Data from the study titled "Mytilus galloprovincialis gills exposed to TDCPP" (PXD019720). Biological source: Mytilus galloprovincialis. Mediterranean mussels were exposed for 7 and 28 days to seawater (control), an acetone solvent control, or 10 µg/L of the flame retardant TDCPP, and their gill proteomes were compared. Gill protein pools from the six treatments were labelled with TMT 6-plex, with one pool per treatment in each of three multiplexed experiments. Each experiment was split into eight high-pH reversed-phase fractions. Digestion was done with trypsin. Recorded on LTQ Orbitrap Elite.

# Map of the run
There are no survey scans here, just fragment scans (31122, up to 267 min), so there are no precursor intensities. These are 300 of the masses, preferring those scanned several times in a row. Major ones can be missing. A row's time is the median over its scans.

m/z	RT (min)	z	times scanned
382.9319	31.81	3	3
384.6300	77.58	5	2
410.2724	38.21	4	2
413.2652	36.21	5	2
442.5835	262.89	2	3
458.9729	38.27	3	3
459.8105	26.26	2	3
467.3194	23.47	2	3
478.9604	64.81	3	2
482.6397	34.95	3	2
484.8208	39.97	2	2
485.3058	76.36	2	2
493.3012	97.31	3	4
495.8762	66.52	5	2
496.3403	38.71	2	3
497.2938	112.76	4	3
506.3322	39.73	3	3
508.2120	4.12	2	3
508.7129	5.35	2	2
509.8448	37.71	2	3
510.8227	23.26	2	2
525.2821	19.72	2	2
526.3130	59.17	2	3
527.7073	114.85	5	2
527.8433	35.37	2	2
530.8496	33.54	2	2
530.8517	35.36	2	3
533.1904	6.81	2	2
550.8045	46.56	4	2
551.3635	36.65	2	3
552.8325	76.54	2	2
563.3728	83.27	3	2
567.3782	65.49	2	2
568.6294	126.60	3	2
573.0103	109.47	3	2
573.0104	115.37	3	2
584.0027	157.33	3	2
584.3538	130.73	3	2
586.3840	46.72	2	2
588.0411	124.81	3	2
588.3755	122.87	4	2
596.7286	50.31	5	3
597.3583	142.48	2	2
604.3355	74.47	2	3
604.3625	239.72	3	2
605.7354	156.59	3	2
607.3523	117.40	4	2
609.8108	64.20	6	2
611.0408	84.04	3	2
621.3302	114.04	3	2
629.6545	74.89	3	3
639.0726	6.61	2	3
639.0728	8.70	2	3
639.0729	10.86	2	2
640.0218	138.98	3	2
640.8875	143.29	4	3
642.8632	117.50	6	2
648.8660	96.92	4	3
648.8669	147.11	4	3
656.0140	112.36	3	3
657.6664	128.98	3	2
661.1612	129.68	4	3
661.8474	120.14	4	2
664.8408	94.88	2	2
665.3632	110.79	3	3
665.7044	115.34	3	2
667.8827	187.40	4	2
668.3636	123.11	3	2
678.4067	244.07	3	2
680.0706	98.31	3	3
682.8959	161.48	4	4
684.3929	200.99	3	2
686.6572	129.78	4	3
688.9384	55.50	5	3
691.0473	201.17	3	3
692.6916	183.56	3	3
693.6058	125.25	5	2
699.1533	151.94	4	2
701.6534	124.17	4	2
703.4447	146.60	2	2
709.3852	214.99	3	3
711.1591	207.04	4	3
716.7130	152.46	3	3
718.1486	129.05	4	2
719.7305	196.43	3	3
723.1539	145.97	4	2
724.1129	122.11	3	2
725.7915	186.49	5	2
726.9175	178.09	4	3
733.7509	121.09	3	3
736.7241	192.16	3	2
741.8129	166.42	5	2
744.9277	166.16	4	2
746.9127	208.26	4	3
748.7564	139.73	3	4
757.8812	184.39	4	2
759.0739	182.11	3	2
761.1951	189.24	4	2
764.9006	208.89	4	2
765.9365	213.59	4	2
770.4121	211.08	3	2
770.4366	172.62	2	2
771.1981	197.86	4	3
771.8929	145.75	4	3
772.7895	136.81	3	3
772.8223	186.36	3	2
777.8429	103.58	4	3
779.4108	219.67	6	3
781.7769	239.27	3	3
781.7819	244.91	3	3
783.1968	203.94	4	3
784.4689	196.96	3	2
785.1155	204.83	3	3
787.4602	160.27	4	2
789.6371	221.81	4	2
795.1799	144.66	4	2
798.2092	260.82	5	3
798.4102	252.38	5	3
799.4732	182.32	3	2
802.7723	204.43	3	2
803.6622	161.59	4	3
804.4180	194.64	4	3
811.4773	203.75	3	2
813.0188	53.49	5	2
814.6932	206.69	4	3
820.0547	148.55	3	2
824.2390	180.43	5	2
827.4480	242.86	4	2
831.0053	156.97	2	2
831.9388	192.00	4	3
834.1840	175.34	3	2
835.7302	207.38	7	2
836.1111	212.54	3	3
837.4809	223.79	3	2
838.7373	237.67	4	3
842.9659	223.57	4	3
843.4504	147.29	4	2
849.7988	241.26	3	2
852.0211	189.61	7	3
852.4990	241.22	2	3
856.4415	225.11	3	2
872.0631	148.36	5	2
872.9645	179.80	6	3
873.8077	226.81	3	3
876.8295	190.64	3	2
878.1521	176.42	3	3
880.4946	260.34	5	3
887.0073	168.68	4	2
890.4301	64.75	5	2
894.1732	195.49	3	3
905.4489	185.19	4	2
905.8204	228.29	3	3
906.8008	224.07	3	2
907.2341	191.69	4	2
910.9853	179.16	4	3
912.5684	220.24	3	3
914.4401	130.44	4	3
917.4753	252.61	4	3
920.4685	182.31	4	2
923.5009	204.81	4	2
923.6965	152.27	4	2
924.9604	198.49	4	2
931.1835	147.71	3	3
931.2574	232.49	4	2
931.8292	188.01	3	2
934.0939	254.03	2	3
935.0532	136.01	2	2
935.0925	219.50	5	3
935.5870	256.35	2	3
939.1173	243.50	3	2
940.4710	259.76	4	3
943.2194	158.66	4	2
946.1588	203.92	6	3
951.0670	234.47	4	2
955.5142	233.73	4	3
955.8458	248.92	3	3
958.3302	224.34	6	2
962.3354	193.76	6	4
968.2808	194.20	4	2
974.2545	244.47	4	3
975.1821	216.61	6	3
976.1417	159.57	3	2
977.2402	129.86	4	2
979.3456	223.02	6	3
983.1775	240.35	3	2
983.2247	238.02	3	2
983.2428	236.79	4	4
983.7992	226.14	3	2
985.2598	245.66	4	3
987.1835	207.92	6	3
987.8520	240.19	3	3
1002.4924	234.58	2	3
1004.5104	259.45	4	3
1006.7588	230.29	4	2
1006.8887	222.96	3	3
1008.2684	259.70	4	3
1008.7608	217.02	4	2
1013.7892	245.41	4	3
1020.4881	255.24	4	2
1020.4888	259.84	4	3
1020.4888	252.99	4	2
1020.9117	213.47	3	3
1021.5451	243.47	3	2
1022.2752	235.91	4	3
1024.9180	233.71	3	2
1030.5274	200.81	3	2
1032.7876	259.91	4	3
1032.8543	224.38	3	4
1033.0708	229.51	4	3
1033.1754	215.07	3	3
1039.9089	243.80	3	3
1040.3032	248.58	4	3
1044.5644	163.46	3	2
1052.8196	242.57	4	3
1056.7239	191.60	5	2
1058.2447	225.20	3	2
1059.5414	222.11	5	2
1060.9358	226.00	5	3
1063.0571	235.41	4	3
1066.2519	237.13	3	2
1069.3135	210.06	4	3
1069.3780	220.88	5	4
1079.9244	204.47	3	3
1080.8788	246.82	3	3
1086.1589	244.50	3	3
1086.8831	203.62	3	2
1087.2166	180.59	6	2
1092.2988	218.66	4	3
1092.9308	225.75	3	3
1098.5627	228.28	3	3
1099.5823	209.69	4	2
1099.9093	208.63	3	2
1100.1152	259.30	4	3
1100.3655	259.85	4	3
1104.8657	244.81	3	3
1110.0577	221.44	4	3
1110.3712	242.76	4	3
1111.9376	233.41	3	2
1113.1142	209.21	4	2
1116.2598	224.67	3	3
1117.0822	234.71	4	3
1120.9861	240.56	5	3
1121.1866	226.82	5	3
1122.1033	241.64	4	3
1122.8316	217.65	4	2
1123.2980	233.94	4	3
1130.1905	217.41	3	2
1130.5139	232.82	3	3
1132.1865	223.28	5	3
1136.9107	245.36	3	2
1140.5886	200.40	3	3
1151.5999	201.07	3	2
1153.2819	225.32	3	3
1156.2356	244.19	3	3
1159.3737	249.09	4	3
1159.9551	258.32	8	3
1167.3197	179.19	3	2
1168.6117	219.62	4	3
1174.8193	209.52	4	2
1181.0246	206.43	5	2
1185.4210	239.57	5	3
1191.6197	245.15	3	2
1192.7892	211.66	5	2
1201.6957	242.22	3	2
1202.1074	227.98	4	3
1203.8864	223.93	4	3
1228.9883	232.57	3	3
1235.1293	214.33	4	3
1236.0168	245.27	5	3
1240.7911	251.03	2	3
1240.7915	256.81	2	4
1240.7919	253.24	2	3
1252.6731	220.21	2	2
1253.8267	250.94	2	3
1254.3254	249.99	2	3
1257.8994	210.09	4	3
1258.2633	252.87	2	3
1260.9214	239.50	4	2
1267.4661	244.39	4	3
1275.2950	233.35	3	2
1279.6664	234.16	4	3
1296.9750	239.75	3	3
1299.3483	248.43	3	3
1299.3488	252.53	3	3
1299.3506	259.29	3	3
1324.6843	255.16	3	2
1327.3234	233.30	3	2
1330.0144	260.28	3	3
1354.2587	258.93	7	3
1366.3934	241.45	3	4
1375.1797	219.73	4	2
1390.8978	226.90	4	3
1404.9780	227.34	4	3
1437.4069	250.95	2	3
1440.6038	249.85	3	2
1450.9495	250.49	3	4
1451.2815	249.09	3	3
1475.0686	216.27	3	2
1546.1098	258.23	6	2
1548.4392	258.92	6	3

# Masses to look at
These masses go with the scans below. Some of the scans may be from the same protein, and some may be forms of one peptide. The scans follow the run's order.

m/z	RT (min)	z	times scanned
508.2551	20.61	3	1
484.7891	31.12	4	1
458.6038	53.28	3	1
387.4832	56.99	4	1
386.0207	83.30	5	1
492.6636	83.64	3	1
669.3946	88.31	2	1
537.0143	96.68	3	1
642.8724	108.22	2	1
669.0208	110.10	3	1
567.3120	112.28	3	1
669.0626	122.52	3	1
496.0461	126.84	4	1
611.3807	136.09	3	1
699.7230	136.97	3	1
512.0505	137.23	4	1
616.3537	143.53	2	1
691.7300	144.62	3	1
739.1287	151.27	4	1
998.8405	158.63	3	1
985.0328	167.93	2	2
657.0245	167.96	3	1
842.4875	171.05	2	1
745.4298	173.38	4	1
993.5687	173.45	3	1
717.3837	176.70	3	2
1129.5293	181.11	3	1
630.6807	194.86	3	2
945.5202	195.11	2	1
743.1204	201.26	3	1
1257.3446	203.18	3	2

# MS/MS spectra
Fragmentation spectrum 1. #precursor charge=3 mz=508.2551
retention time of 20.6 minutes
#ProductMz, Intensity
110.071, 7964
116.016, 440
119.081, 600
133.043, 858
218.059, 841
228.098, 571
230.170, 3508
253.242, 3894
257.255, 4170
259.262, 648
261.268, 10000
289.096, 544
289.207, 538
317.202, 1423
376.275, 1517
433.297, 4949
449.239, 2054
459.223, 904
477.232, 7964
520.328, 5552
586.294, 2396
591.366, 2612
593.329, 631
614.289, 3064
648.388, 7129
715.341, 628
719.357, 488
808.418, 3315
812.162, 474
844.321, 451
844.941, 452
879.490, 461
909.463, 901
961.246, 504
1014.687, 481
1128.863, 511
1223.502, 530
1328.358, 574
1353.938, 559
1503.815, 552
Fragment assignments: 110.071 imm(H) | 133.043 imm(C(cam)) | 218.059 internal C[+57.0215]G | 230.170 whole tag | 289.096 internal C[+57.0215]GA | 289.207 a1 | 317.202 b1 | 376.275 y1 | 433.297 y2 | 449.239 a2 | 459.223 b2-H2O | 477.232 b2 | 520.328 y3 | 586.294 a3 | 591.366 y4 | 614.289 b3 | 648.388 y5 | 715.341 b4 | 808.418 y6 | 909.463 y7
Potential peptides:
* [+229.1629]-SC[+57.0215]HTC[+57.0215]GASGK[+229.1629] (confidence 99%)

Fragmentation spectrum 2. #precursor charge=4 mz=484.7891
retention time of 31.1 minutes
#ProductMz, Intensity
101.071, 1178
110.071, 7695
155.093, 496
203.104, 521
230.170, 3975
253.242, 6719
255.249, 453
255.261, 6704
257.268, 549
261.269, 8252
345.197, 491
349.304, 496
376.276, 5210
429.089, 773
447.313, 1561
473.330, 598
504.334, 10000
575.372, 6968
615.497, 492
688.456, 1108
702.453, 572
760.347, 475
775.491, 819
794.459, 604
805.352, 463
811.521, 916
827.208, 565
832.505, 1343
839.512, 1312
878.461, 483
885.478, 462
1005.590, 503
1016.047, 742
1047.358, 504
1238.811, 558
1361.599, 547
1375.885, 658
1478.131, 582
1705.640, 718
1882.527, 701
Fragment assignments: 101.071 imm(Q) | 110.071 imm(H) | 230.170 whole tag | 345.197 b1 | 376.276 y1 | 447.313 y2 | 504.334 y3 | 575.372 y4 | 688.456 y5 | 702.453 b2 | 775.491 y6 | 811.521 a3 | 832.505 y7 | 839.512 b3
Potential peptides:
* [+229.1629]-DK[+229.1629]HHQGSLAGAK[+229.1629] (confidence 99%)

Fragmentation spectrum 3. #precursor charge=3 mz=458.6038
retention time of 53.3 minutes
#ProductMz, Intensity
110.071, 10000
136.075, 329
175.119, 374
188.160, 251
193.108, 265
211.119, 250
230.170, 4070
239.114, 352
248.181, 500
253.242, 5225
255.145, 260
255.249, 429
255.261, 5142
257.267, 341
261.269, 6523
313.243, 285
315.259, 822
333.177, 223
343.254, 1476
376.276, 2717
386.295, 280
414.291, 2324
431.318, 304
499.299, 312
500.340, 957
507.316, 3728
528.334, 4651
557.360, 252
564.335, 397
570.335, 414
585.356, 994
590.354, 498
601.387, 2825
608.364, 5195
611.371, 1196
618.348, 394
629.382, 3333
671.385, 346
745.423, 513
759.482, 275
Fragment assignments: 110.071 imm(H) | 211.119 internal TH-CO | 230.170 whole tag | 239.114 internal TH | 315.259 a1 | 343.254 b1 | 376.276 y1 | 386.295 a2 | 414.291 b2 | 500.340 a3 | 507.316 y2 | 528.334 b3 | 590.354 y3-H2O | 601.387 a4 | 608.364 y3 | 611.371 b4-H2O | 629.382 b4 | 745.423 y4
Potential peptides:
* [+229.1629]-LANTHTMK[+229.1629] (confidence 99%)

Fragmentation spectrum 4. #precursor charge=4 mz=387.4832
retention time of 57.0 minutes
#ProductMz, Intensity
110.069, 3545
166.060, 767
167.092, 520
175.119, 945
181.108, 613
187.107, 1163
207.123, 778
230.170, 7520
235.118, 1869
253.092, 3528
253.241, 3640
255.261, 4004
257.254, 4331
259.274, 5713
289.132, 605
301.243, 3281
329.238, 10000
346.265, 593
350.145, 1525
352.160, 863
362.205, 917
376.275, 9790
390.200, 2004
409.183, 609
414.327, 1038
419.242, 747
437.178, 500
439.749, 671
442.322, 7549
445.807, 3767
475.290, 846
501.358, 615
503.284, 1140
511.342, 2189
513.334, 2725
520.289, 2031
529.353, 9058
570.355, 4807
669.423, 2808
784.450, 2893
Fragment assignments: 110.069 imm(H) | 207.123 internal PH-CO | 230.170 whole tag | 235.118 internal PH | 253.092 internal HD | 301.243 a1 | 329.238 b1 | 350.145 internal PHD | 352.160 internal HDV | 376.275 y1 | 409.183 internal HDVG | 414.327 a2 | 437.178 internal SPHD | 439.749 b6 2+ | 442.322 b2 | 501.358 a3 | 511.342 b3-H2O | 513.334 y2 | 529.353 b3 | 570.355 y3 | 669.423 y4 | 784.450 y5
Potential peptides:
* [+229.1629]-VISPHDVGHK[+229.1629] (confidence 99%)

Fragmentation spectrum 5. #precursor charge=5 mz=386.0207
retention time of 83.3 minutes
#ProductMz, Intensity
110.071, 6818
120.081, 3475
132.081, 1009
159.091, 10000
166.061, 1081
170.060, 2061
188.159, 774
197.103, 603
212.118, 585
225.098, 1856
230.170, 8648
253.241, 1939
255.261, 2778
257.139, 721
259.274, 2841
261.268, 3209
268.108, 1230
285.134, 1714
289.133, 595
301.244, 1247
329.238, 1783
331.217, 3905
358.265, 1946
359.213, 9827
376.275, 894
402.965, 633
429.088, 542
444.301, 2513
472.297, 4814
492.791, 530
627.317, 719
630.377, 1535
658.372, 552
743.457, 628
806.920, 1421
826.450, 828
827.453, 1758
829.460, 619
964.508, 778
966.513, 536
Fragment assignments: 110.071 imm(H) | 120.081 imm(F) | 159.091 imm(W) | 197.103 internal HS-CO | 225.098 internal HS | 230.170 whole tag | 257.139 internal FH-CO | 285.134 internal FH | 331.217 a1 | 358.265 y1-H2O | 359.213 b1 | 376.275 y1 | 444.301 a2 | 472.297 b2 | 492.791 y6 2+ | 630.377 a3 | 658.372 b3 | 743.457 y4-NH3
Potential peptides:
* [+229.1629]-ELWFHSHIDRK[+229.1629] (confidence 98%)

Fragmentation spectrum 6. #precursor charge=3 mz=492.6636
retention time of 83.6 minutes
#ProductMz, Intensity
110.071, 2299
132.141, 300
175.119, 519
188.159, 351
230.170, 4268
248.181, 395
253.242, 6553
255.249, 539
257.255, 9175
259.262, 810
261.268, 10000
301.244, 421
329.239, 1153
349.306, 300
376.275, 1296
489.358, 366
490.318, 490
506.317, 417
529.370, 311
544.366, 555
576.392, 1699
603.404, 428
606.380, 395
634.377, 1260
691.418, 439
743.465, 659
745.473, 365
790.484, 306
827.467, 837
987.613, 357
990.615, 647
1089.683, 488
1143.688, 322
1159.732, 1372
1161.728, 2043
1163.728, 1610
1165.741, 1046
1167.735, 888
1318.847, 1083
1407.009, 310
Fragment assignments: 230.170 whole tag | 301.244 a1 | 329.239 b1 | 376.275 y1 | 489.358 y2 | 576.392 y3 | 691.418 y4 | 790.484 y5 | 987.613 b5
Potential peptides:
* [+229.1629]-VK[+229.1629]VDSLK[+229.1629] (confidence 90%)

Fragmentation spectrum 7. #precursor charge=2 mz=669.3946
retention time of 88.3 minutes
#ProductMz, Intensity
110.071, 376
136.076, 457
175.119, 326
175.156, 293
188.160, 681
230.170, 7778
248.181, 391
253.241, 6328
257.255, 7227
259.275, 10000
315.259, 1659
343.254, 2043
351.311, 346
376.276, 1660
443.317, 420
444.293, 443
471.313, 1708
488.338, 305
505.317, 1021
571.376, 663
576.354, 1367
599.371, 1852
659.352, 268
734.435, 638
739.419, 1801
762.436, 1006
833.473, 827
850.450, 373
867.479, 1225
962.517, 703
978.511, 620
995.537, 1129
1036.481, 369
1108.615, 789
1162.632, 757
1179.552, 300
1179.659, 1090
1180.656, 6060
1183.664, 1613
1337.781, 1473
Fragment assignments: 136.076 imm(Y) | 230.170 whole tag | 315.259 a1 | 343.254 b1 | 376.276 y1 | 443.317 a2 | 471.313 b2 | 505.317 y2 | 571.376 a3 | 576.354 y3 | 599.371 b3 | 734.435 a4 | 739.419 y4 | 762.436 b4 | 833.473 b5 | 850.450 y5-NH3 | 867.479 y5 | 962.517 b6 | 978.511 y6-NH3 | 995.537 y6 | 1337.781 precursor
Potential peptides:
* [+229.1629]-LQQYAEK[+229.1629] (confidence 99%)

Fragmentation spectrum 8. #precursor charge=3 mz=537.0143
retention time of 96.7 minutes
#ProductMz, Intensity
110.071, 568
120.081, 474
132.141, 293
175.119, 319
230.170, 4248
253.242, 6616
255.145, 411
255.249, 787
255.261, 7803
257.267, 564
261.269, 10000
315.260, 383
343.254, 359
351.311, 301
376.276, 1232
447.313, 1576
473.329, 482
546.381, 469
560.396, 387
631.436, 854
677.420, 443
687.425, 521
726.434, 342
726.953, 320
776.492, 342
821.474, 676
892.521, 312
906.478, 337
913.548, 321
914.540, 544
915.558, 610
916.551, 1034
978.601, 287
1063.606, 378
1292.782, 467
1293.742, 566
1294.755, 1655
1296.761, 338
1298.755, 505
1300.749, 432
Fragment assignments: 230.170 whole tag | 315.260 a1 | 343.254 b1 | 376.276 y1 | 447.313 y2 | 560.396 y3 | 631.436 y4 | 978.601 b4
Potential peptides:
* [+229.1629]-IK[+229.1629]YDAIAK[+229.1629] (confidence 90%)

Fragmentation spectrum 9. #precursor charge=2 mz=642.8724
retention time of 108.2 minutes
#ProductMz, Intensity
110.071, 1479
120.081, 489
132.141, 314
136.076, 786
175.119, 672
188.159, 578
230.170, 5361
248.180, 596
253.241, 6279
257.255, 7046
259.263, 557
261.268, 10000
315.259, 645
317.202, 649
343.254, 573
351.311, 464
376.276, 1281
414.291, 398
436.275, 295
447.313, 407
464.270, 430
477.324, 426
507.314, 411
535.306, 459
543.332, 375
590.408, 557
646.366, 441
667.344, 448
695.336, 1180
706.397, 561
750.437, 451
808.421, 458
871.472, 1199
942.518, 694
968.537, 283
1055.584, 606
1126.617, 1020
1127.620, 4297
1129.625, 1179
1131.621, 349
Fragment assignments: 120.081 imm(F) | 230.170 whole tag | 317.202 b1 | 376.276 y1 | 436.275 a2 | 464.270 b2 | 477.324 y2 | 507.314 a3 | 535.306 b3 | 590.408 y3 | 667.344 a4 | 695.336 b4 | 750.437 y4 | 808.421 b5 | 968.537 y6
Potential peptides:
* [+229.1629]-SFAC[+57.0215]LTK[+229.1629] (confidence 90%)

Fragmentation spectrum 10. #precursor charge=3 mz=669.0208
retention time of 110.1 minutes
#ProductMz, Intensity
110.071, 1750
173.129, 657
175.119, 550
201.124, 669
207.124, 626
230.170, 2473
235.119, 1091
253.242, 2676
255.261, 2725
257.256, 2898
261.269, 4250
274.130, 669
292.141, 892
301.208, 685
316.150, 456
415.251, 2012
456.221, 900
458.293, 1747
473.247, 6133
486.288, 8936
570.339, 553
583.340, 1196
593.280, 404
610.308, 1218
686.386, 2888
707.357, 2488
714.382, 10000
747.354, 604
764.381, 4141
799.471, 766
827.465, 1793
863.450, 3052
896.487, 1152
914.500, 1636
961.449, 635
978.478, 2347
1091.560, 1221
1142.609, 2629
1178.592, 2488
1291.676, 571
Fragment assignments: 110.071 imm(H) | 173.129 internal IS-CO | 175.119 y1 | 201.124 internal IS | 207.124 internal PH-CO | 230.170 whole tag | 235.119 internal PH | 292.141 internal GPH | 301.208 b1 | 316.150 internal SLD | 415.251 b2 | 456.221 y4-NH3 | 458.293 a3 | 473.247 y4 | 486.288 b3 | 583.340 b4 | 593.280 y5-NH3 | 610.308 y5 | 686.386 a5 | 707.357 y6 | 714.382 b5 | 747.354 y7-NH3 | 764.381 y7 | 799.471 a6 | 827.465 b6 | 863.450 y8 | 896.487 b7-H2O | 914.500 b7 | 961.449 y9-NH3 | 978.478 y9 | 1091.560 y10 | 1142.609 b9 | 1178.592 y11 | 1291.676 y12
Potential peptides:
* [+229.1629]-ANAPMISLDVGPHPSNR (confidence 99%)

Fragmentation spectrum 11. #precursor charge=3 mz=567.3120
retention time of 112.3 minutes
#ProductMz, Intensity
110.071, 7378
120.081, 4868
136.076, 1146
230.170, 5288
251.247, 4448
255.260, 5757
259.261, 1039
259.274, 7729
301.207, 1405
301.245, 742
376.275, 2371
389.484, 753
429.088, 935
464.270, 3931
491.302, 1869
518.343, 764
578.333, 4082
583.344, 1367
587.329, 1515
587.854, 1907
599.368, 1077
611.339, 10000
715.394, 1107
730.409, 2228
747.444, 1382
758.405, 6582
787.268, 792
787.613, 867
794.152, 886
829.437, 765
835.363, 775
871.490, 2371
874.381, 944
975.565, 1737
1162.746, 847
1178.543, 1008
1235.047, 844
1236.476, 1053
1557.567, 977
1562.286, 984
Fragment assignments: 110.071 imm(H) | 120.081 imm(F) | 136.076 imm(Y) | 230.170 whole tag | 301.207 b1 | 376.275 y1 | 464.270 b2 | 491.302 y2 | 578.333 y3 | 583.344 a3 | 611.339 b3 | 715.394 y4 | 730.409 a4 | 758.405 b4 | 829.437 y5 | 871.490 b5
Potential peptides:
* [+229.1629]-AYFFINHSDK[+229.1629] (confidence 99%)

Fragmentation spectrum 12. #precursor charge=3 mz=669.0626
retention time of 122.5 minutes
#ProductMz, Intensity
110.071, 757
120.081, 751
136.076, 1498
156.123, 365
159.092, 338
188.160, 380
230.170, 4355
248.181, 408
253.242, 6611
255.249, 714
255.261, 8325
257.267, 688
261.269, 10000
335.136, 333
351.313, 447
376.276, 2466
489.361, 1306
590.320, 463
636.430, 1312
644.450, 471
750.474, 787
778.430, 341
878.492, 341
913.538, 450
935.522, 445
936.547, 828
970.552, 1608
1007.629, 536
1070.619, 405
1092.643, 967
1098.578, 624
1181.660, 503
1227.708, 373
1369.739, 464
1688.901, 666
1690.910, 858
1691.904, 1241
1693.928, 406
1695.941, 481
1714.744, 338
Fragment assignments: 120.081 imm(F) | 136.076 imm(Y) | 230.170 whole tag | 335.136 internal GYN | 376.276 y1 | 489.361 y2 | 636.430 y3 | 644.450 b2 | 750.474 y4 | 913.538 y5 | 936.547 b4 | 970.552 y6 | 1092.643 b6 | 1181.660 y8-NH3 | 1369.739 b8
Potential peptides:
* [+229.1629]-GK[+229.1629]YEVGYNFIK[+229.1629] (confidence 99%)

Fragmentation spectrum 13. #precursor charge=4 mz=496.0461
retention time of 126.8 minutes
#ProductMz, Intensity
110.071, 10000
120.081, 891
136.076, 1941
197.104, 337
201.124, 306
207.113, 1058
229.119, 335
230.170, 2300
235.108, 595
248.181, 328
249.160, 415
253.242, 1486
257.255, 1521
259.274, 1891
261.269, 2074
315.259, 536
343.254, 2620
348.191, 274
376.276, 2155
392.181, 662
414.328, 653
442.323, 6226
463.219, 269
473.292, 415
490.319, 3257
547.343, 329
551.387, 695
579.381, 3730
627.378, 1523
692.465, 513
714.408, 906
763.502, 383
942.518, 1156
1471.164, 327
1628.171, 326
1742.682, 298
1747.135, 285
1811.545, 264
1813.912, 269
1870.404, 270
Fragment assignments: 110.071 imm(H) | 136.076 imm(Y) | 201.124 internal LS | 207.113 internal AY-CO | 229.119 internal LD | 230.170 whole tag | 235.108 internal AY | 315.259 a1 | 343.254 b1 | 348.191 internal LAY | 376.276 y1 | 392.181 internal YLD | 414.328 a2 | 442.323 b2 | 463.219 internal AYLD | 473.292 y2-NH3 | 490.319 y2 | 551.387 a3 | 579.381 b3 | 627.378 y3 | 692.465 b4 | 714.408 y4 | 763.502 b5 | 942.518 y6
Potential peptides:
* [+229.1629]-LVHLAYLDLSHNK[+229.1629] (confidence 99%)

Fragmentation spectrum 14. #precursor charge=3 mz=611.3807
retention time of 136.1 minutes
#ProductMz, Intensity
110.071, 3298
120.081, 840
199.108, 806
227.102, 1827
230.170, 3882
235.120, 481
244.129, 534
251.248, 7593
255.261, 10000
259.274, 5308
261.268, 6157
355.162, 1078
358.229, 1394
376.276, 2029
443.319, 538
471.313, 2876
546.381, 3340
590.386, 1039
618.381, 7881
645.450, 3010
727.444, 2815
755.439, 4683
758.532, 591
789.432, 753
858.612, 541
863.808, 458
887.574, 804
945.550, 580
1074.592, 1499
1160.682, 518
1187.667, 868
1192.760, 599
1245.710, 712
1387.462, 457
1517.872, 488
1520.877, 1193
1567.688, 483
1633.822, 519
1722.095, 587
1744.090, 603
Fragment assignments: 230.170 whole tag | 376.276 y1 | 546.381 y3 | 645.450 y4 | 758.532 y5 | 887.574 y6 | 945.550 b4 | 1074.592 b5 | 1187.667 b6 | 1245.710 y9
Potential peptides:
* [+229.1629]-K[+229.1629]GWDEIVGIK[+229.1629] (confidence 99%)

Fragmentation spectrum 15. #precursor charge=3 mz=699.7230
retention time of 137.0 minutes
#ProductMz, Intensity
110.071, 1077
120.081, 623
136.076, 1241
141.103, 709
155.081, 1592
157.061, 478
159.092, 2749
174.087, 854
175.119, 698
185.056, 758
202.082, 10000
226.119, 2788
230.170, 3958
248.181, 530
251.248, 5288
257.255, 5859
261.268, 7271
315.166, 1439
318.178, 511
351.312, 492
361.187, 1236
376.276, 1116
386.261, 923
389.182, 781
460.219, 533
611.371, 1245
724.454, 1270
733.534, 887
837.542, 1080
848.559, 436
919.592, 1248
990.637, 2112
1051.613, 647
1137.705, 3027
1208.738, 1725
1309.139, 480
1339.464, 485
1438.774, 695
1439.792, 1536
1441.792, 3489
Fragment assignments: 120.081 imm(F) | 136.076 imm(Y) | 159.092 imm(W) | 174.087 a2 | 185.056 b2-NH3 | 202.082 b2 | 226.119 internal PGA | 230.170 whole tag | 315.166 b3 | 361.187 internal AFAA | 376.276 y1 | 389.182 internal PGAY | 460.219 internal PGAYA | 733.534 y2 | 848.559 y3 | 919.592 y4 | 990.637 y5 | 1137.705 y6 | 1208.738 y7
Potential peptides:
* SNLWPGAYAFAADK[+229.1629]K[+229.1629] (confidence 99%)

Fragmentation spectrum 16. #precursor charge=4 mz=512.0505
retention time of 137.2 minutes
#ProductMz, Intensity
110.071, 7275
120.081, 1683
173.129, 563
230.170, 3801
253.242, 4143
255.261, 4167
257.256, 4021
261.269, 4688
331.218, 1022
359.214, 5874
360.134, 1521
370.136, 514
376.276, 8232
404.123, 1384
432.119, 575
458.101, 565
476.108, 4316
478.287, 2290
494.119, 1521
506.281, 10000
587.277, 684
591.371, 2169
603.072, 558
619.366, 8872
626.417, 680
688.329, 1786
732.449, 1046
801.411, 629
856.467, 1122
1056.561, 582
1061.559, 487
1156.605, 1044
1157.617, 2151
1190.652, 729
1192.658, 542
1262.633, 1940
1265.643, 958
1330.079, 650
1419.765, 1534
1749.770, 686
Fragment assignments: 110.071 imm(H) | 120.081 imm(F) | 230.170 whole tag | 331.218 a1 | 359.214 b1 | 376.276 y1 | 478.287 a2 | 506.281 b2 | 591.371 a3 | 619.366 b3 | 626.417 y3 | 732.449 b4 | 856.467 y5 | 1419.765 b10
Potential peptides:
* [+229.1629]-EFLITSIRDDIHK[+229.1629] (confidence 99%)

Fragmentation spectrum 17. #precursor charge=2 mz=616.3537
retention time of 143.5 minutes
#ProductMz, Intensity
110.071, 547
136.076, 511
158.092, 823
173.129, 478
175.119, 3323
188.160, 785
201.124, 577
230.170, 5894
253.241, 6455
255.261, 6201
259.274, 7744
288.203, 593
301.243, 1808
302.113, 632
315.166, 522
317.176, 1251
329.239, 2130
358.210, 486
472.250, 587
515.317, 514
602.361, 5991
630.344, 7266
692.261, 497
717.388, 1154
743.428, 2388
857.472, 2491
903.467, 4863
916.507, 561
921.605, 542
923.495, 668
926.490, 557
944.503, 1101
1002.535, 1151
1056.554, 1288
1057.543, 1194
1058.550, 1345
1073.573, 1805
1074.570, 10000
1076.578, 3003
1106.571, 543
Fragment assignments: 158.092 y1-NH3 | 175.119 y1 | 230.170 whole tag | 288.203 y2 | 301.243 a1 | 315.166 internal LNS | 329.239 b1 | 358.210 y3-NH3 | 472.250 y4-NH3 | 515.317 b2 | 602.361 y5 | 630.344 b3 | 717.388 y6 | 743.428 b4 | 857.472 b5 | 903.467 y7 | 916.507 a6 | 926.490 b6-H2O | 944.503 b6
Potential peptides:
* [+229.1629]-VWDLNSLR (confidence 99%)

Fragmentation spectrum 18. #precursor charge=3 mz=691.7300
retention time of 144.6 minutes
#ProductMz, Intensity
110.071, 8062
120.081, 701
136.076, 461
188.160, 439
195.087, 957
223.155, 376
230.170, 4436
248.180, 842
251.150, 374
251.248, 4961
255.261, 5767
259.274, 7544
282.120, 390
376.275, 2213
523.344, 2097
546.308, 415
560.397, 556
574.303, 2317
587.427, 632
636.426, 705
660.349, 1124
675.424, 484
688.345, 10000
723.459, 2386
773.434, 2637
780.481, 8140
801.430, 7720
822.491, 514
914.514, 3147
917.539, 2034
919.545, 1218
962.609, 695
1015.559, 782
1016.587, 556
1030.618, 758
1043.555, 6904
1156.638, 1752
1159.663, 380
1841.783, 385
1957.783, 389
Fragment assignments: 110.071 imm(H) | 120.081 imm(F) | 195.087 internal HG | 223.155 internal LH-CO | 230.170 whole tag | 251.150 internal LH | 282.120 internal HGS | 376.275 y1 | 523.344 y2 | 546.308 a4 | 574.303 b4 | 636.426 y3 | 660.349 a5 | 688.345 b5 | 723.459 y4 | 773.434 a6 | 780.481 y5 | 801.430 b6 | 914.514 b7 | 917.539 y6 | 1015.559 a8 | 1030.618 y7 | 1043.555 b8 | 1156.638 b9 | 1159.663 y8
Potential peptides:
* [+229.1629]-AGSENILELHGSLFK[+229.1629] (confidence 99%)

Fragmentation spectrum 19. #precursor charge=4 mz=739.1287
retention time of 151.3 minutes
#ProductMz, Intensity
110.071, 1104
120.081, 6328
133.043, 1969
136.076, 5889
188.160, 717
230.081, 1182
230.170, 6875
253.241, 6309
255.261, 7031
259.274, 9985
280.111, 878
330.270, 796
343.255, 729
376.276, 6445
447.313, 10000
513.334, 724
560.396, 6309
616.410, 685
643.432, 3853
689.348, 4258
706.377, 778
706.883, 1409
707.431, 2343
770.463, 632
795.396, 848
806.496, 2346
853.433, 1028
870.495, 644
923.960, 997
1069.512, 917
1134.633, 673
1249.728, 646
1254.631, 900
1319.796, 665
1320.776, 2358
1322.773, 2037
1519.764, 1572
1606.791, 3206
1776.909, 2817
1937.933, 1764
Fragment assignments: 120.081 imm(F) | 133.043 imm(C(cam)) | 136.076 imm(Y) | 230.170 whole tag | 376.276 y1 | 447.313 y2 | 560.396 y3 | 643.432 y4-CH4SO | 689.348 b4 | 707.431 y4 | 795.396 b10-NH3 2+ | 806.496 y5-CH4SO | 853.433 b11 2+ | 870.495 y5 | 1519.764 b9 | 1606.791 b10 | 1776.909 b12
Potential peptides:
* [+229.1629]-AC[+57.0215]LDK[+229.1629]PSC[+57.0215]ESVAC[+57.0215]FYM[+15.9949]LAK[+229.1629] (confidence 99%)

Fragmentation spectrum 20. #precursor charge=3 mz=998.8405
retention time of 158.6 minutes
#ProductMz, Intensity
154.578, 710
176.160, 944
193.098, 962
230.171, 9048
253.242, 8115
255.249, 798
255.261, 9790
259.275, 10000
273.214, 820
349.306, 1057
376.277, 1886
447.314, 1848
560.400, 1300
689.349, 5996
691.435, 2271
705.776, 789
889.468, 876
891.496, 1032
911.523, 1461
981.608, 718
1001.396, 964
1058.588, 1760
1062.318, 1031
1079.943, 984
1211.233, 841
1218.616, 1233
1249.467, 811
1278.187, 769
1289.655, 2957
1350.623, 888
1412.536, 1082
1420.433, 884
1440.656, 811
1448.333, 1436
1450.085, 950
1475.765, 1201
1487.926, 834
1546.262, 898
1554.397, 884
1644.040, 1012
Fragment assignments: 230.171 whole tag | 273.214 a1 | 376.277 y1 | 447.314 y2 | 560.400 y3 | 689.349 b4 | 911.523 y5 | 1058.588 y6 | 1218.616 y7 | 1289.655 y8 | 1475.765 y10
Potential peptides:
* [+229.1629]-AC[+57.0215]LDK[+229.1629]PSC[+57.0215]ESVAC[+57.0215]FYM[+57.0215]LAK[+229.1629] (confidence 40%)

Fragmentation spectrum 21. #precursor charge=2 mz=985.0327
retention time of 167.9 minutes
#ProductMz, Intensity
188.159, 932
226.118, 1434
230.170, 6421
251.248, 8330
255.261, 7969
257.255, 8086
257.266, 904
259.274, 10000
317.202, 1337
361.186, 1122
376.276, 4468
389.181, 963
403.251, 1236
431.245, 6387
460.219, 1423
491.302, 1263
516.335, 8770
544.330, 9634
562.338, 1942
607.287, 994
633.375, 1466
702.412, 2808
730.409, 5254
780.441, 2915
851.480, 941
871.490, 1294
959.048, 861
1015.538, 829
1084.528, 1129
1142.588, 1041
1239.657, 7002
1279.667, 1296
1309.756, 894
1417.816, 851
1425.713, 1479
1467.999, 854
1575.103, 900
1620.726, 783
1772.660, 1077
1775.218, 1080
Fragment assignments: 226.118 internal PGA | 230.170 whole tag | 317.202 b1 | 361.186 internal AFAA | 376.276 y1 | 389.181 internal PGAY | 403.251 a2 | 431.245 b2 | 460.219 internal PGAYA | 491.302 y2 | 516.335 a3 | 544.330 b3 | 562.338 y3 | 607.287 internal PGAYAF | 633.375 y4 | 702.412 a4 | 730.409 b4 | 780.441 y5 | 851.480 y6 | 1239.657 y10
Potential peptides:
* [+229.1629]-SNLWPGAYAFAADK[+229.1629] (confidence 99%)

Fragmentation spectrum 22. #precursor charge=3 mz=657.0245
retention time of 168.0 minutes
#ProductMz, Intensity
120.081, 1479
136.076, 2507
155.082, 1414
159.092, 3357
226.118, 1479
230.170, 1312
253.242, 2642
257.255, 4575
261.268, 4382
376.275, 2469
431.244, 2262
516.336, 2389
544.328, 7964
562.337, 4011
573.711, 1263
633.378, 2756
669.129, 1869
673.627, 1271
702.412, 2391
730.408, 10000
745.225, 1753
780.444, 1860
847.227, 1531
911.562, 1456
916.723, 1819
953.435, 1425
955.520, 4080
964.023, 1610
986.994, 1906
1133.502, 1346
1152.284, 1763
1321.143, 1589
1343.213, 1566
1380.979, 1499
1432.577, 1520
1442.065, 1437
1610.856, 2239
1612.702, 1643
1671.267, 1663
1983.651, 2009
Same neutral mass as scan 21, at another charge and at about the same time. Recurring here: scan 21's b2, b3, b4, y1, y3, y4 and y5.
Fragment assignments: 120.081 imm(F) | 136.076 imm(Y) | 155.082 internal PG | 159.092 imm(W) | 226.118 internal PGA | 230.170 whole tag | 376.275 y1 | 431.244 b2 | 516.336 a3 | 544.328 b3 | 562.337 y3 | 633.378 y4 | 702.412 a4 | 730.408 b4 | 780.444 y5 | 955.520 b7
Potential peptides:
* [+229.1629]-SNLWPGAYAFAADK[+229.1629] (confidence 99%)

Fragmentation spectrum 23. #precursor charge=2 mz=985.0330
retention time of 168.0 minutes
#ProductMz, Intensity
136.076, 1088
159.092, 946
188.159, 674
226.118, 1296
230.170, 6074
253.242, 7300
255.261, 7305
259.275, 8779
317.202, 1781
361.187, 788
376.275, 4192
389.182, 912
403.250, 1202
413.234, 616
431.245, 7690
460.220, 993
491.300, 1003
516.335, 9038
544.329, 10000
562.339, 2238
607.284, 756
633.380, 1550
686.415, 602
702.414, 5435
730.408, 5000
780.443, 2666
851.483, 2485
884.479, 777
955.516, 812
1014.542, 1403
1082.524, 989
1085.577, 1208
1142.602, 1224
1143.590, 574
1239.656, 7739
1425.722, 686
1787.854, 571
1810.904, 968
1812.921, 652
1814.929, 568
The same neutral mass as scan 22, in a different charge state and at about the same time. The peaks in common include that scan's b2, b3, b4, b7, y1, y3, y4 and y5.
Fragment assignments: 136.076 imm(Y) | 159.092 imm(W) | 226.118 internal PGA | 230.170 whole tag | 317.202 b1 | 361.187 internal AFAA | 376.275 y1 | 389.182 internal PGAY | 403.250 a2 | 413.234 b2-H2O | 431.245 b2 | 460.220 internal PGAYA | 491.300 y2 | 516.335 a3 | 544.329 b3 | 562.339 y3 | 607.284 internal PGAYAF | 633.380 y4 | 702.414 a4 | 730.408 b4 | 780.443 y5 | 851.483 y6 | 884.479 b6 | 955.516 b7 | 1014.542 y7 | 1085.577 y8 | 1142.602 y9 | 1239.656 y10 | 1425.722 y11
Potential peptides:
* [+229.1629]-SNLWPGAYAFAADK[+229.1629] (confidence 99%)

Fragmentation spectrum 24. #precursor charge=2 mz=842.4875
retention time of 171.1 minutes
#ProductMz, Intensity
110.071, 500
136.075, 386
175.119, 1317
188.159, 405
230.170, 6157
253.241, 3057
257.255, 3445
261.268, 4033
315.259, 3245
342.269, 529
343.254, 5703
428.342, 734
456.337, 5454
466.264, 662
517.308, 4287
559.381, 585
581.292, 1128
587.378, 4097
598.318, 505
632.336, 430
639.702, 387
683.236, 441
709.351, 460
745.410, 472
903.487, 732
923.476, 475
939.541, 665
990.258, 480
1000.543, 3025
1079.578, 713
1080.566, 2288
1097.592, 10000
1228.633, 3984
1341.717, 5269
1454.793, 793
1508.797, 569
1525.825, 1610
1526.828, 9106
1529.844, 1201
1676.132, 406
Fragment assignments: 175.119 y1 | 230.170 whole tag | 315.259 a1 | 343.254 b1 | 428.342 a2 | 456.337 b2 | 466.264 internal PPSAL | 517.308 y4 | 559.381 a3 | 581.292 internal PPSALD | 587.378 b3 | 632.336 y5 | 903.487 y8 | 1000.543 y9 | 1079.578 y10-H2O | 1080.566 y10-NH3 | 1097.592 y10 | 1228.633 y11 | 1341.717 y12
Potential peptides:
* [+229.1629]-IIMPPSALDQLTR (confidence 99%)

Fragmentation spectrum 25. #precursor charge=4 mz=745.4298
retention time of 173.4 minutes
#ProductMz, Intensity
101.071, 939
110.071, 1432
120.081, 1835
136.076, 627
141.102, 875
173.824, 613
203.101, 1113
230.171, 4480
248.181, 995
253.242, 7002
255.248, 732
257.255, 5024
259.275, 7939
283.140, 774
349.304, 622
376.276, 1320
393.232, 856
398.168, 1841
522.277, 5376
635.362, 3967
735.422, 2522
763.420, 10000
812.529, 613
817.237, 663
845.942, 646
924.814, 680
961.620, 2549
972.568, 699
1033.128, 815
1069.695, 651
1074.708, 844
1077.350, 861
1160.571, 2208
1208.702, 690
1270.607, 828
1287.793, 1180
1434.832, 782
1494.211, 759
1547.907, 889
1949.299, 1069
Fragment assignments: 101.071 imm(Q) | 120.081 imm(F) | 136.076 imm(Y) | 230.171 whole tag | 283.140 internal PAN | 376.276 y1 | 393.232 b1 | 398.168 internal PAND | 522.277 b2 | 635.362 b3 | 735.422 a4 | 763.420 b4 | 961.620 y4 | 1074.708 y5 | 1160.571 b8
Potential peptides:
* [+229.1629]-YEIQPANDINFGSLLINNK[+229.1629]K[+229.1629] (confidence 90%)

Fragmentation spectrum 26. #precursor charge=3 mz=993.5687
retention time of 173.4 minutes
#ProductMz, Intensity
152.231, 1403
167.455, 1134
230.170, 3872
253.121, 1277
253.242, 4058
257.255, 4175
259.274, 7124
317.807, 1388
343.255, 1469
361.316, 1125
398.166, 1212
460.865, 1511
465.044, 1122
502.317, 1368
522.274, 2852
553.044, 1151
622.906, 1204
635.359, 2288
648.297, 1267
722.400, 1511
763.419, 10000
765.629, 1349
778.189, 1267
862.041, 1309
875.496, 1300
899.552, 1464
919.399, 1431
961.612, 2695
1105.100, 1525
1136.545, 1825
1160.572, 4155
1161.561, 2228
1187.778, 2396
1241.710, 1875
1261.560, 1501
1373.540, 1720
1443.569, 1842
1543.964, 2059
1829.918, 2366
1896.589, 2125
The same neutral mass as scan 25, at another charge and at about the same time. Shared peaks include scan 25's b2, b3, b4, b8 and y4.
Fragment assignments: 230.170 whole tag | 398.166 internal PAND | 522.274 b2 | 635.359 b3 | 763.419 b4 | 961.612 y4 | 1160.572 b8 | 1187.778 y6
Potential peptides:
* [+229.1629]-YEIQPANDINFGSLLINNK[+229.1629]K[+229.1629] (confidence 90%)

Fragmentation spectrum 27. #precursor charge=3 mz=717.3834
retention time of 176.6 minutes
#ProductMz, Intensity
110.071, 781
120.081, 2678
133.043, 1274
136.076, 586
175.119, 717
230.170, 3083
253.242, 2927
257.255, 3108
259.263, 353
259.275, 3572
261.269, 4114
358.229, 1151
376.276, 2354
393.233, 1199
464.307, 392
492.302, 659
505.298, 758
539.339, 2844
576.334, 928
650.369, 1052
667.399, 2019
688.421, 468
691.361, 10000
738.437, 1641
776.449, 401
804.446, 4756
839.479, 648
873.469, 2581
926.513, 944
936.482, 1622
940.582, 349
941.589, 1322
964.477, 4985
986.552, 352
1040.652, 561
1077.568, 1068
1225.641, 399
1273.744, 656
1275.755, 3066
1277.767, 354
Fragment assignments: 120.081 imm(F) | 133.043 imm(C(cam)) | 136.076 imm(Y) | 230.170 whole tag | 358.229 b1 | 376.276 y1 | 505.298 b2 | 539.339 y2 | 576.334 b3 | 650.369 y3-NH3 | 667.399 y3 | 691.361 b4 | 738.437 y4 | 776.449 a5 | 804.446 b5 | 839.479 y5 | 926.513 y6 | 936.482 a6 | 964.477 b6 | 1077.568 b7
Potential peptides:
* [+229.1629]-QFADIC[+57.0215]LFSTAQYK[+229.1629] (confidence 99%)

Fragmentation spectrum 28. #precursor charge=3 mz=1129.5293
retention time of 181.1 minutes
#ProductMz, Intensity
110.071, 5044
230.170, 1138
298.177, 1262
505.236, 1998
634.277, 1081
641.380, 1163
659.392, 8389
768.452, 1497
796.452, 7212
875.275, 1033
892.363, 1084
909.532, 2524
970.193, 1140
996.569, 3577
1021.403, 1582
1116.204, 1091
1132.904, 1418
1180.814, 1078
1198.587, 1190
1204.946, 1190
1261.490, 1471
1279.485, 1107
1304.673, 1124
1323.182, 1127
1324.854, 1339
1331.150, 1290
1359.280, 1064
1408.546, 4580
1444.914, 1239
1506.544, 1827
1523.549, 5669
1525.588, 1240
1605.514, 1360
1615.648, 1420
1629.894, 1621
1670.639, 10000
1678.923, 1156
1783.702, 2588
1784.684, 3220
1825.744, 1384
Fragment assignments: 110.071 imm(H) | 230.170 whole tag | 298.177 internal ISP | 505.236 y5 | 634.277 y6 | 641.380 b5-H2O | 659.392 b5 | 768.452 a6 | 796.452 b6 | 892.363 y8 | 909.532 b7 | 996.569 b8 | 1021.403 y9 | 1261.490 y11-H2O | 1279.485 y11 | 1408.546 y12 | 1506.544 y13-NH3 | 1523.549 y13 | 1670.639 y14 | 1783.702 y15
Potential peptides:
* [+229.1629]-ISAGTHISPLSFYIFDEEEEEEEEGGSR (confidence 90%)

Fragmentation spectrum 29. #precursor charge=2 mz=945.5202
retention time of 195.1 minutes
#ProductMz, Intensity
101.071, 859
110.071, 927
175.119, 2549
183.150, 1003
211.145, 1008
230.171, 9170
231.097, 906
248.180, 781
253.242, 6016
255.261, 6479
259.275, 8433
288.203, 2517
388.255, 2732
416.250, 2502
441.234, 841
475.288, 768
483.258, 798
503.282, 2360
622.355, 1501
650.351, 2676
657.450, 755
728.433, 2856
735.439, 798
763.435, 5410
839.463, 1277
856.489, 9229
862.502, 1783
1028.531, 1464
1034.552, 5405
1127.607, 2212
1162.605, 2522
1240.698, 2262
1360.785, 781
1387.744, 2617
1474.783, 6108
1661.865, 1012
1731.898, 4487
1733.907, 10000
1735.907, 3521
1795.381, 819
Fragment assignments: 101.071 imm(Q) | 175.119 y1 | 183.150 internal PL-CO | 211.145 internal PL | 230.171 whole tag | 231.097 internal TE | 288.203 y2 | 388.255 a1 | 416.250 b1 | 441.234 internal PLTE | 475.288 a2 | 503.282 b2 | 622.355 a3 | 650.351 b3 | 728.433 y6 | 735.439 a4 | 763.435 b4 | 839.463 y7-NH3 | 856.489 y7 | 862.502 b5 | 1028.531 y9 | 1034.552 b7 | 1127.607 y10 | 1162.605 b8 | 1240.698 y11 | 1474.783 y13
Potential peptides:
* [+229.1629]-WSFLVGDQPLTEIR (confidence 99%)

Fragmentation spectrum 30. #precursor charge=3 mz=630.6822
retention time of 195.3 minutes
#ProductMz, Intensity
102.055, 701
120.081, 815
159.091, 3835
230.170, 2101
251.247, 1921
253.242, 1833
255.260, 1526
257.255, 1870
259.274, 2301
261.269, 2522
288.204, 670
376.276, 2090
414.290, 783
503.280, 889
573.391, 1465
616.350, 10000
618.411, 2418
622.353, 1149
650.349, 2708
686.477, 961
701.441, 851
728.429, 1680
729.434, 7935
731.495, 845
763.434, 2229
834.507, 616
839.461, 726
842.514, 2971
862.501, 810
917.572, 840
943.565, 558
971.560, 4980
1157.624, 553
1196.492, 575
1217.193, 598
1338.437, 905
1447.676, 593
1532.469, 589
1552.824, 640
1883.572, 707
The same neutral mass as scan 29, in a different charge state and at about the same time. Recurring here: scan 29's b2, b3, b4, b5, y2 and y6.
Fragment assignments: 102.055 imm(E) | 120.081 imm(F) | 159.091 imm(W) | 230.170 whole tag | 288.204 y2 | 503.280 b2 | 622.353 a3 | 650.349 b3 | 728.429 y6 | 763.434 b4 | 834.507 a5 | 839.461 y7-NH3 | 862.501 b5
Potential peptides:
* [+229.1629]-WSFLVGDQPLTEIR (confidence 90%)

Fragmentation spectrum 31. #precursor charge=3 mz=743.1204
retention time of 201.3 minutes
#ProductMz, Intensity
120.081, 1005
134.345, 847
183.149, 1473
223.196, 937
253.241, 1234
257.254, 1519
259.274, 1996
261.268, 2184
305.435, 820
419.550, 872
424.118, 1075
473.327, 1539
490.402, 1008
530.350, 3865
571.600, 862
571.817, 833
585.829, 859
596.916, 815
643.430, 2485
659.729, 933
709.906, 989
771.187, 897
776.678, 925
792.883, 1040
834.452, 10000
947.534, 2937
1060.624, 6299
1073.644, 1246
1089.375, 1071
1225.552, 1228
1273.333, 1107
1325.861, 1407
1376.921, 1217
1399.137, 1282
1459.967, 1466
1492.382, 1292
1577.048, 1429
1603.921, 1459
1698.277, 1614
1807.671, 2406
Fragment assignments: 473.327 y2 | 530.350 y3 | 643.430 y4 | 834.452 b6 | 947.534 b7 | 1060.624 b8
Potential peptides:
* [+229.1629]-YVAVGDILPINTVIGPK[+229.1629] (confidence 90%)

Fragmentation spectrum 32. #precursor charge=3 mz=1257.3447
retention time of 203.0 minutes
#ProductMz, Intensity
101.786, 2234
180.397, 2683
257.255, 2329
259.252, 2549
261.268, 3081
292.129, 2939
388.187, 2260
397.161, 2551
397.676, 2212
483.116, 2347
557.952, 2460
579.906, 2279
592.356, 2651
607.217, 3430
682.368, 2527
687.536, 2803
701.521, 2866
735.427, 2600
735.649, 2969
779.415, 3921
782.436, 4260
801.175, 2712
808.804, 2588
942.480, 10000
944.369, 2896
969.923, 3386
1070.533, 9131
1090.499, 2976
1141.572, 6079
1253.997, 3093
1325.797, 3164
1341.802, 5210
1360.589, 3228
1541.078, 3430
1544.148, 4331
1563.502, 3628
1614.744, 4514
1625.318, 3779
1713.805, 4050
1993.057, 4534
Fragment assignments: 735.427 y12 2+ | 779.415 b5 | 942.480 b6 | 1070.533 b7 | 1141.572 b8 | 1341.802 y10
Potential peptides:
* [+229.1629]-SYIEGYQASQADAVVFAGLTGAPSK[+229.1629]DLVNALR (confidence 60%)

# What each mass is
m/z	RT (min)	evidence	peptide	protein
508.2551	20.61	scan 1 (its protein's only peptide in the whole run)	[+229.1629]-SC[+57.0215]HTC[+57.0215]GASGK[+229.1629]	Uncharacterized protein (A0A8B6FS96) (rests on one peptide)
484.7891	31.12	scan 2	[+229.1629]-DK[+229.1629]HHQGSLAGAK[+229.1629]	Hydrocephalus-inducing protein (A0A8B6ER63)
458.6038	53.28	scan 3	[+229.1629]-LANTHTMK[+229.1629]	Hydrocephalus-inducing protein (A0A8B6ER63)
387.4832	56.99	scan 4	[+229.1629]-VISPHDVGHK[+229.1629]	Hydrocephalus-inducing protein (A0A8B6ER63)
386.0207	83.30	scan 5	[+229.1629]-ELWFHSHIDRK[+229.1629]	Tyrosine-protein kinase (A0A8B6DJV8)
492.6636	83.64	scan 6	[+229.1629]-VK[+229.1629]VDSLK[+229.1629]	Tyrosine-protein kinase (A0A8B6DJV8)
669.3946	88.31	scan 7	[+229.1629]-LQQYAEK[+229.1629]	Elongation factor 1-beta (A0A8B6H785)
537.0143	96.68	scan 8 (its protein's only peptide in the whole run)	[+229.1629]-IK[+229.1629]YDAIAK[+229.1629]	SNW domain-containing protein 1 (A0A8B6E4Q0) (rests on one peptide)
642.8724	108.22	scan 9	[+229.1629]-SFAC[+57.0215]LTK[+229.1629]	Ubiquitin fusion degradation protein 1 (A0A8B6GXN4)
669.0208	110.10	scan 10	[+229.1629]-ANAPMISLDVGPHPSNR	Sperm-associated antigen 16 protein (A0A8B6CBF6)
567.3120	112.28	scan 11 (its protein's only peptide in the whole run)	[+229.1629]-AYFFINHSDK[+229.1629]	WW domain-containing protein (A0A8B6GCC4) (rests on one peptide)
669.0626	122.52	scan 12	[+229.1629]-GK[+229.1629]YEVGYNFIK[+229.1629]	Hydrocephalus-inducing protein (A0A8B6ER63)
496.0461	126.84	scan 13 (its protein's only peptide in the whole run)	[+229.1629]-LVHLAYLDLSHNK[+229.1629]	poly(A)-specific ribonuclease (A0A8B6DQV4) (rests on one peptide)
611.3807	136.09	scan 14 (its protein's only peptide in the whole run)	[+229.1629]-K[+229.1629]GWDEIVGIK[+229.1629]	MORN repeat-containing protein 5 (A0A8B6CAQ2) (rests on one peptide)
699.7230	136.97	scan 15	SNLWPGAYAFAADK[+229.1629]K[+229.1629]	Radial spoke head protein 4A (A0A8B6FT60)
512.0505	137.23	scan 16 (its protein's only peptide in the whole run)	[+229.1629]-EFLITSIRDDIHK[+229.1629]	Afadin (A0A8B6HJJ4) (rests on one peptide)
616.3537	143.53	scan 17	[+229.1629]-VWDLNSLR	Sperm-associated antigen 16 protein (A0A8B6CBF6)
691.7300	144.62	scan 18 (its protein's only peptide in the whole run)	[+229.1629]-AGSENILELHGSLFK[+229.1629]	NAD-dependent protein deacylase (A0A8B6D7Z2) (rests on one peptide)
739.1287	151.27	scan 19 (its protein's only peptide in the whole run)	[+229.1629]-AC[+57.0215]LDK[+229.1629]PSC[+57.0215]ESVAC[+57.0215]FYM[+15.9949]LAK[+229.1629]	Uncharacterized protein (A0A8B6H9Y8) (rests on one peptide)
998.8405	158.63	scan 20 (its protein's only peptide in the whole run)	[+229.1629]-AC[+57.0215]LDK[+229.1629]PSC[+57.0215]ESVAC[+57.0215]FYM[+57.0215]LAK[+229.1629] (only a guess)	Uncharacterized protein (A0A8B6H9Y8), if the peptide is right (rests on one peptide)
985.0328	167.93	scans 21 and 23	[+229.1629]-SNLWPGAYAFAADK[+229.1629]	Radial spoke head protein 4A (A0A8B6FT60)
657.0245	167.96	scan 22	[+229.1629]-SNLWPGAYAFAADK[+229.1629]	Radial spoke head protein 4A (A0A8B6FT60)
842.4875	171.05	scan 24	[+229.1629]-IIMPPSALDQLTR	Ubiquitin fusion degradation protein 1 (A0A8B6GXN4)
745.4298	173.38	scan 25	[+229.1629]-YEIQPANDINFGSLLINNK[+229.1629]K[+229.1629]	Hydrocephalus-inducing protein (A0A8B6ER63)
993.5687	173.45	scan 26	[+229.1629]-YEIQPANDINFGSLLINNK[+229.1629]K[+229.1629]	Hydrocephalus-inducing protein (A0A8B6ER63)
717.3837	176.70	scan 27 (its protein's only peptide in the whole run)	[+229.1629]-QFADIC[+57.0215]LFSTAQYK[+229.1629]	Beta-arrestin (A0A8B6FQW2) (rests on one peptide)
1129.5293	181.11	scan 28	[+229.1629]-ISAGTHISPLSFYIFDEEEEEEEEGGSR	Radial spoke head protein 4A (A0A8B6FT60)
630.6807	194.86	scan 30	[+229.1629]-WSFLVGDQPLTEIR	Hydrocephalus-inducing protein (A0A8B6ER63)
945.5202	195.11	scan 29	[+229.1629]-WSFLVGDQPLTEIR	Hydrocephalus-inducing protein (A0A8B6ER63)
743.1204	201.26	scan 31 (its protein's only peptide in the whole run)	[+229.1629]-YVAVGDILPINTVIGPK[+229.1629]	Heat shock 70 kDa protein 12B (A0A8B6DFE8) (rests on one peptide)
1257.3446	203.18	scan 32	[+229.1629]-SYIEGYQASQADAVVFAGLTGAPSK[+229.1629]DLVNALR (uncertain)	Elongation factor 1-beta (A0A8B6H785), if the peptide is right

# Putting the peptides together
- Scans 2, 3, 4, 12, 25, 26, 29 and 30: 6 peptides of Hydrocephalus-inducing protein (MGAL_10B001985, A0A8B6ER63). These scans cover residues 65-72, 146-155, 1201-1214, 2185-2196, 3145-3155 and 3237-3256 of its 3293 residues.
- Scans 5 and 6: 2 peptides of Tyrosine-protein kinase (MGAL_10B023883, A0A8B6DJV8). These scans cover residues 30-40 and 326-332 of its 511 residues.
- Scans 9 and 24: 2 peptides of Ubiquitin fusion degradation protein 1 (MGAL_10B074245, A0A8B6GXN4). These scans cover residues 39-51 and 141-147 of its 304 residues.
- Scans 10 and 17: 2 peptides of Sperm-associated antigen 16 protein (MGAL_10B035257, A0A8B6CBF6). These scans cover residues 447-454 and 536-552 of its 616 residues.
- Scans 15, 21, 22, 23 and 28: 3 peptides of Radial spoke head protein 4A (MGAL_10B056313, A0A8B6FT60). These scans cover residues 305-332 and 441-455 of its 528 residues.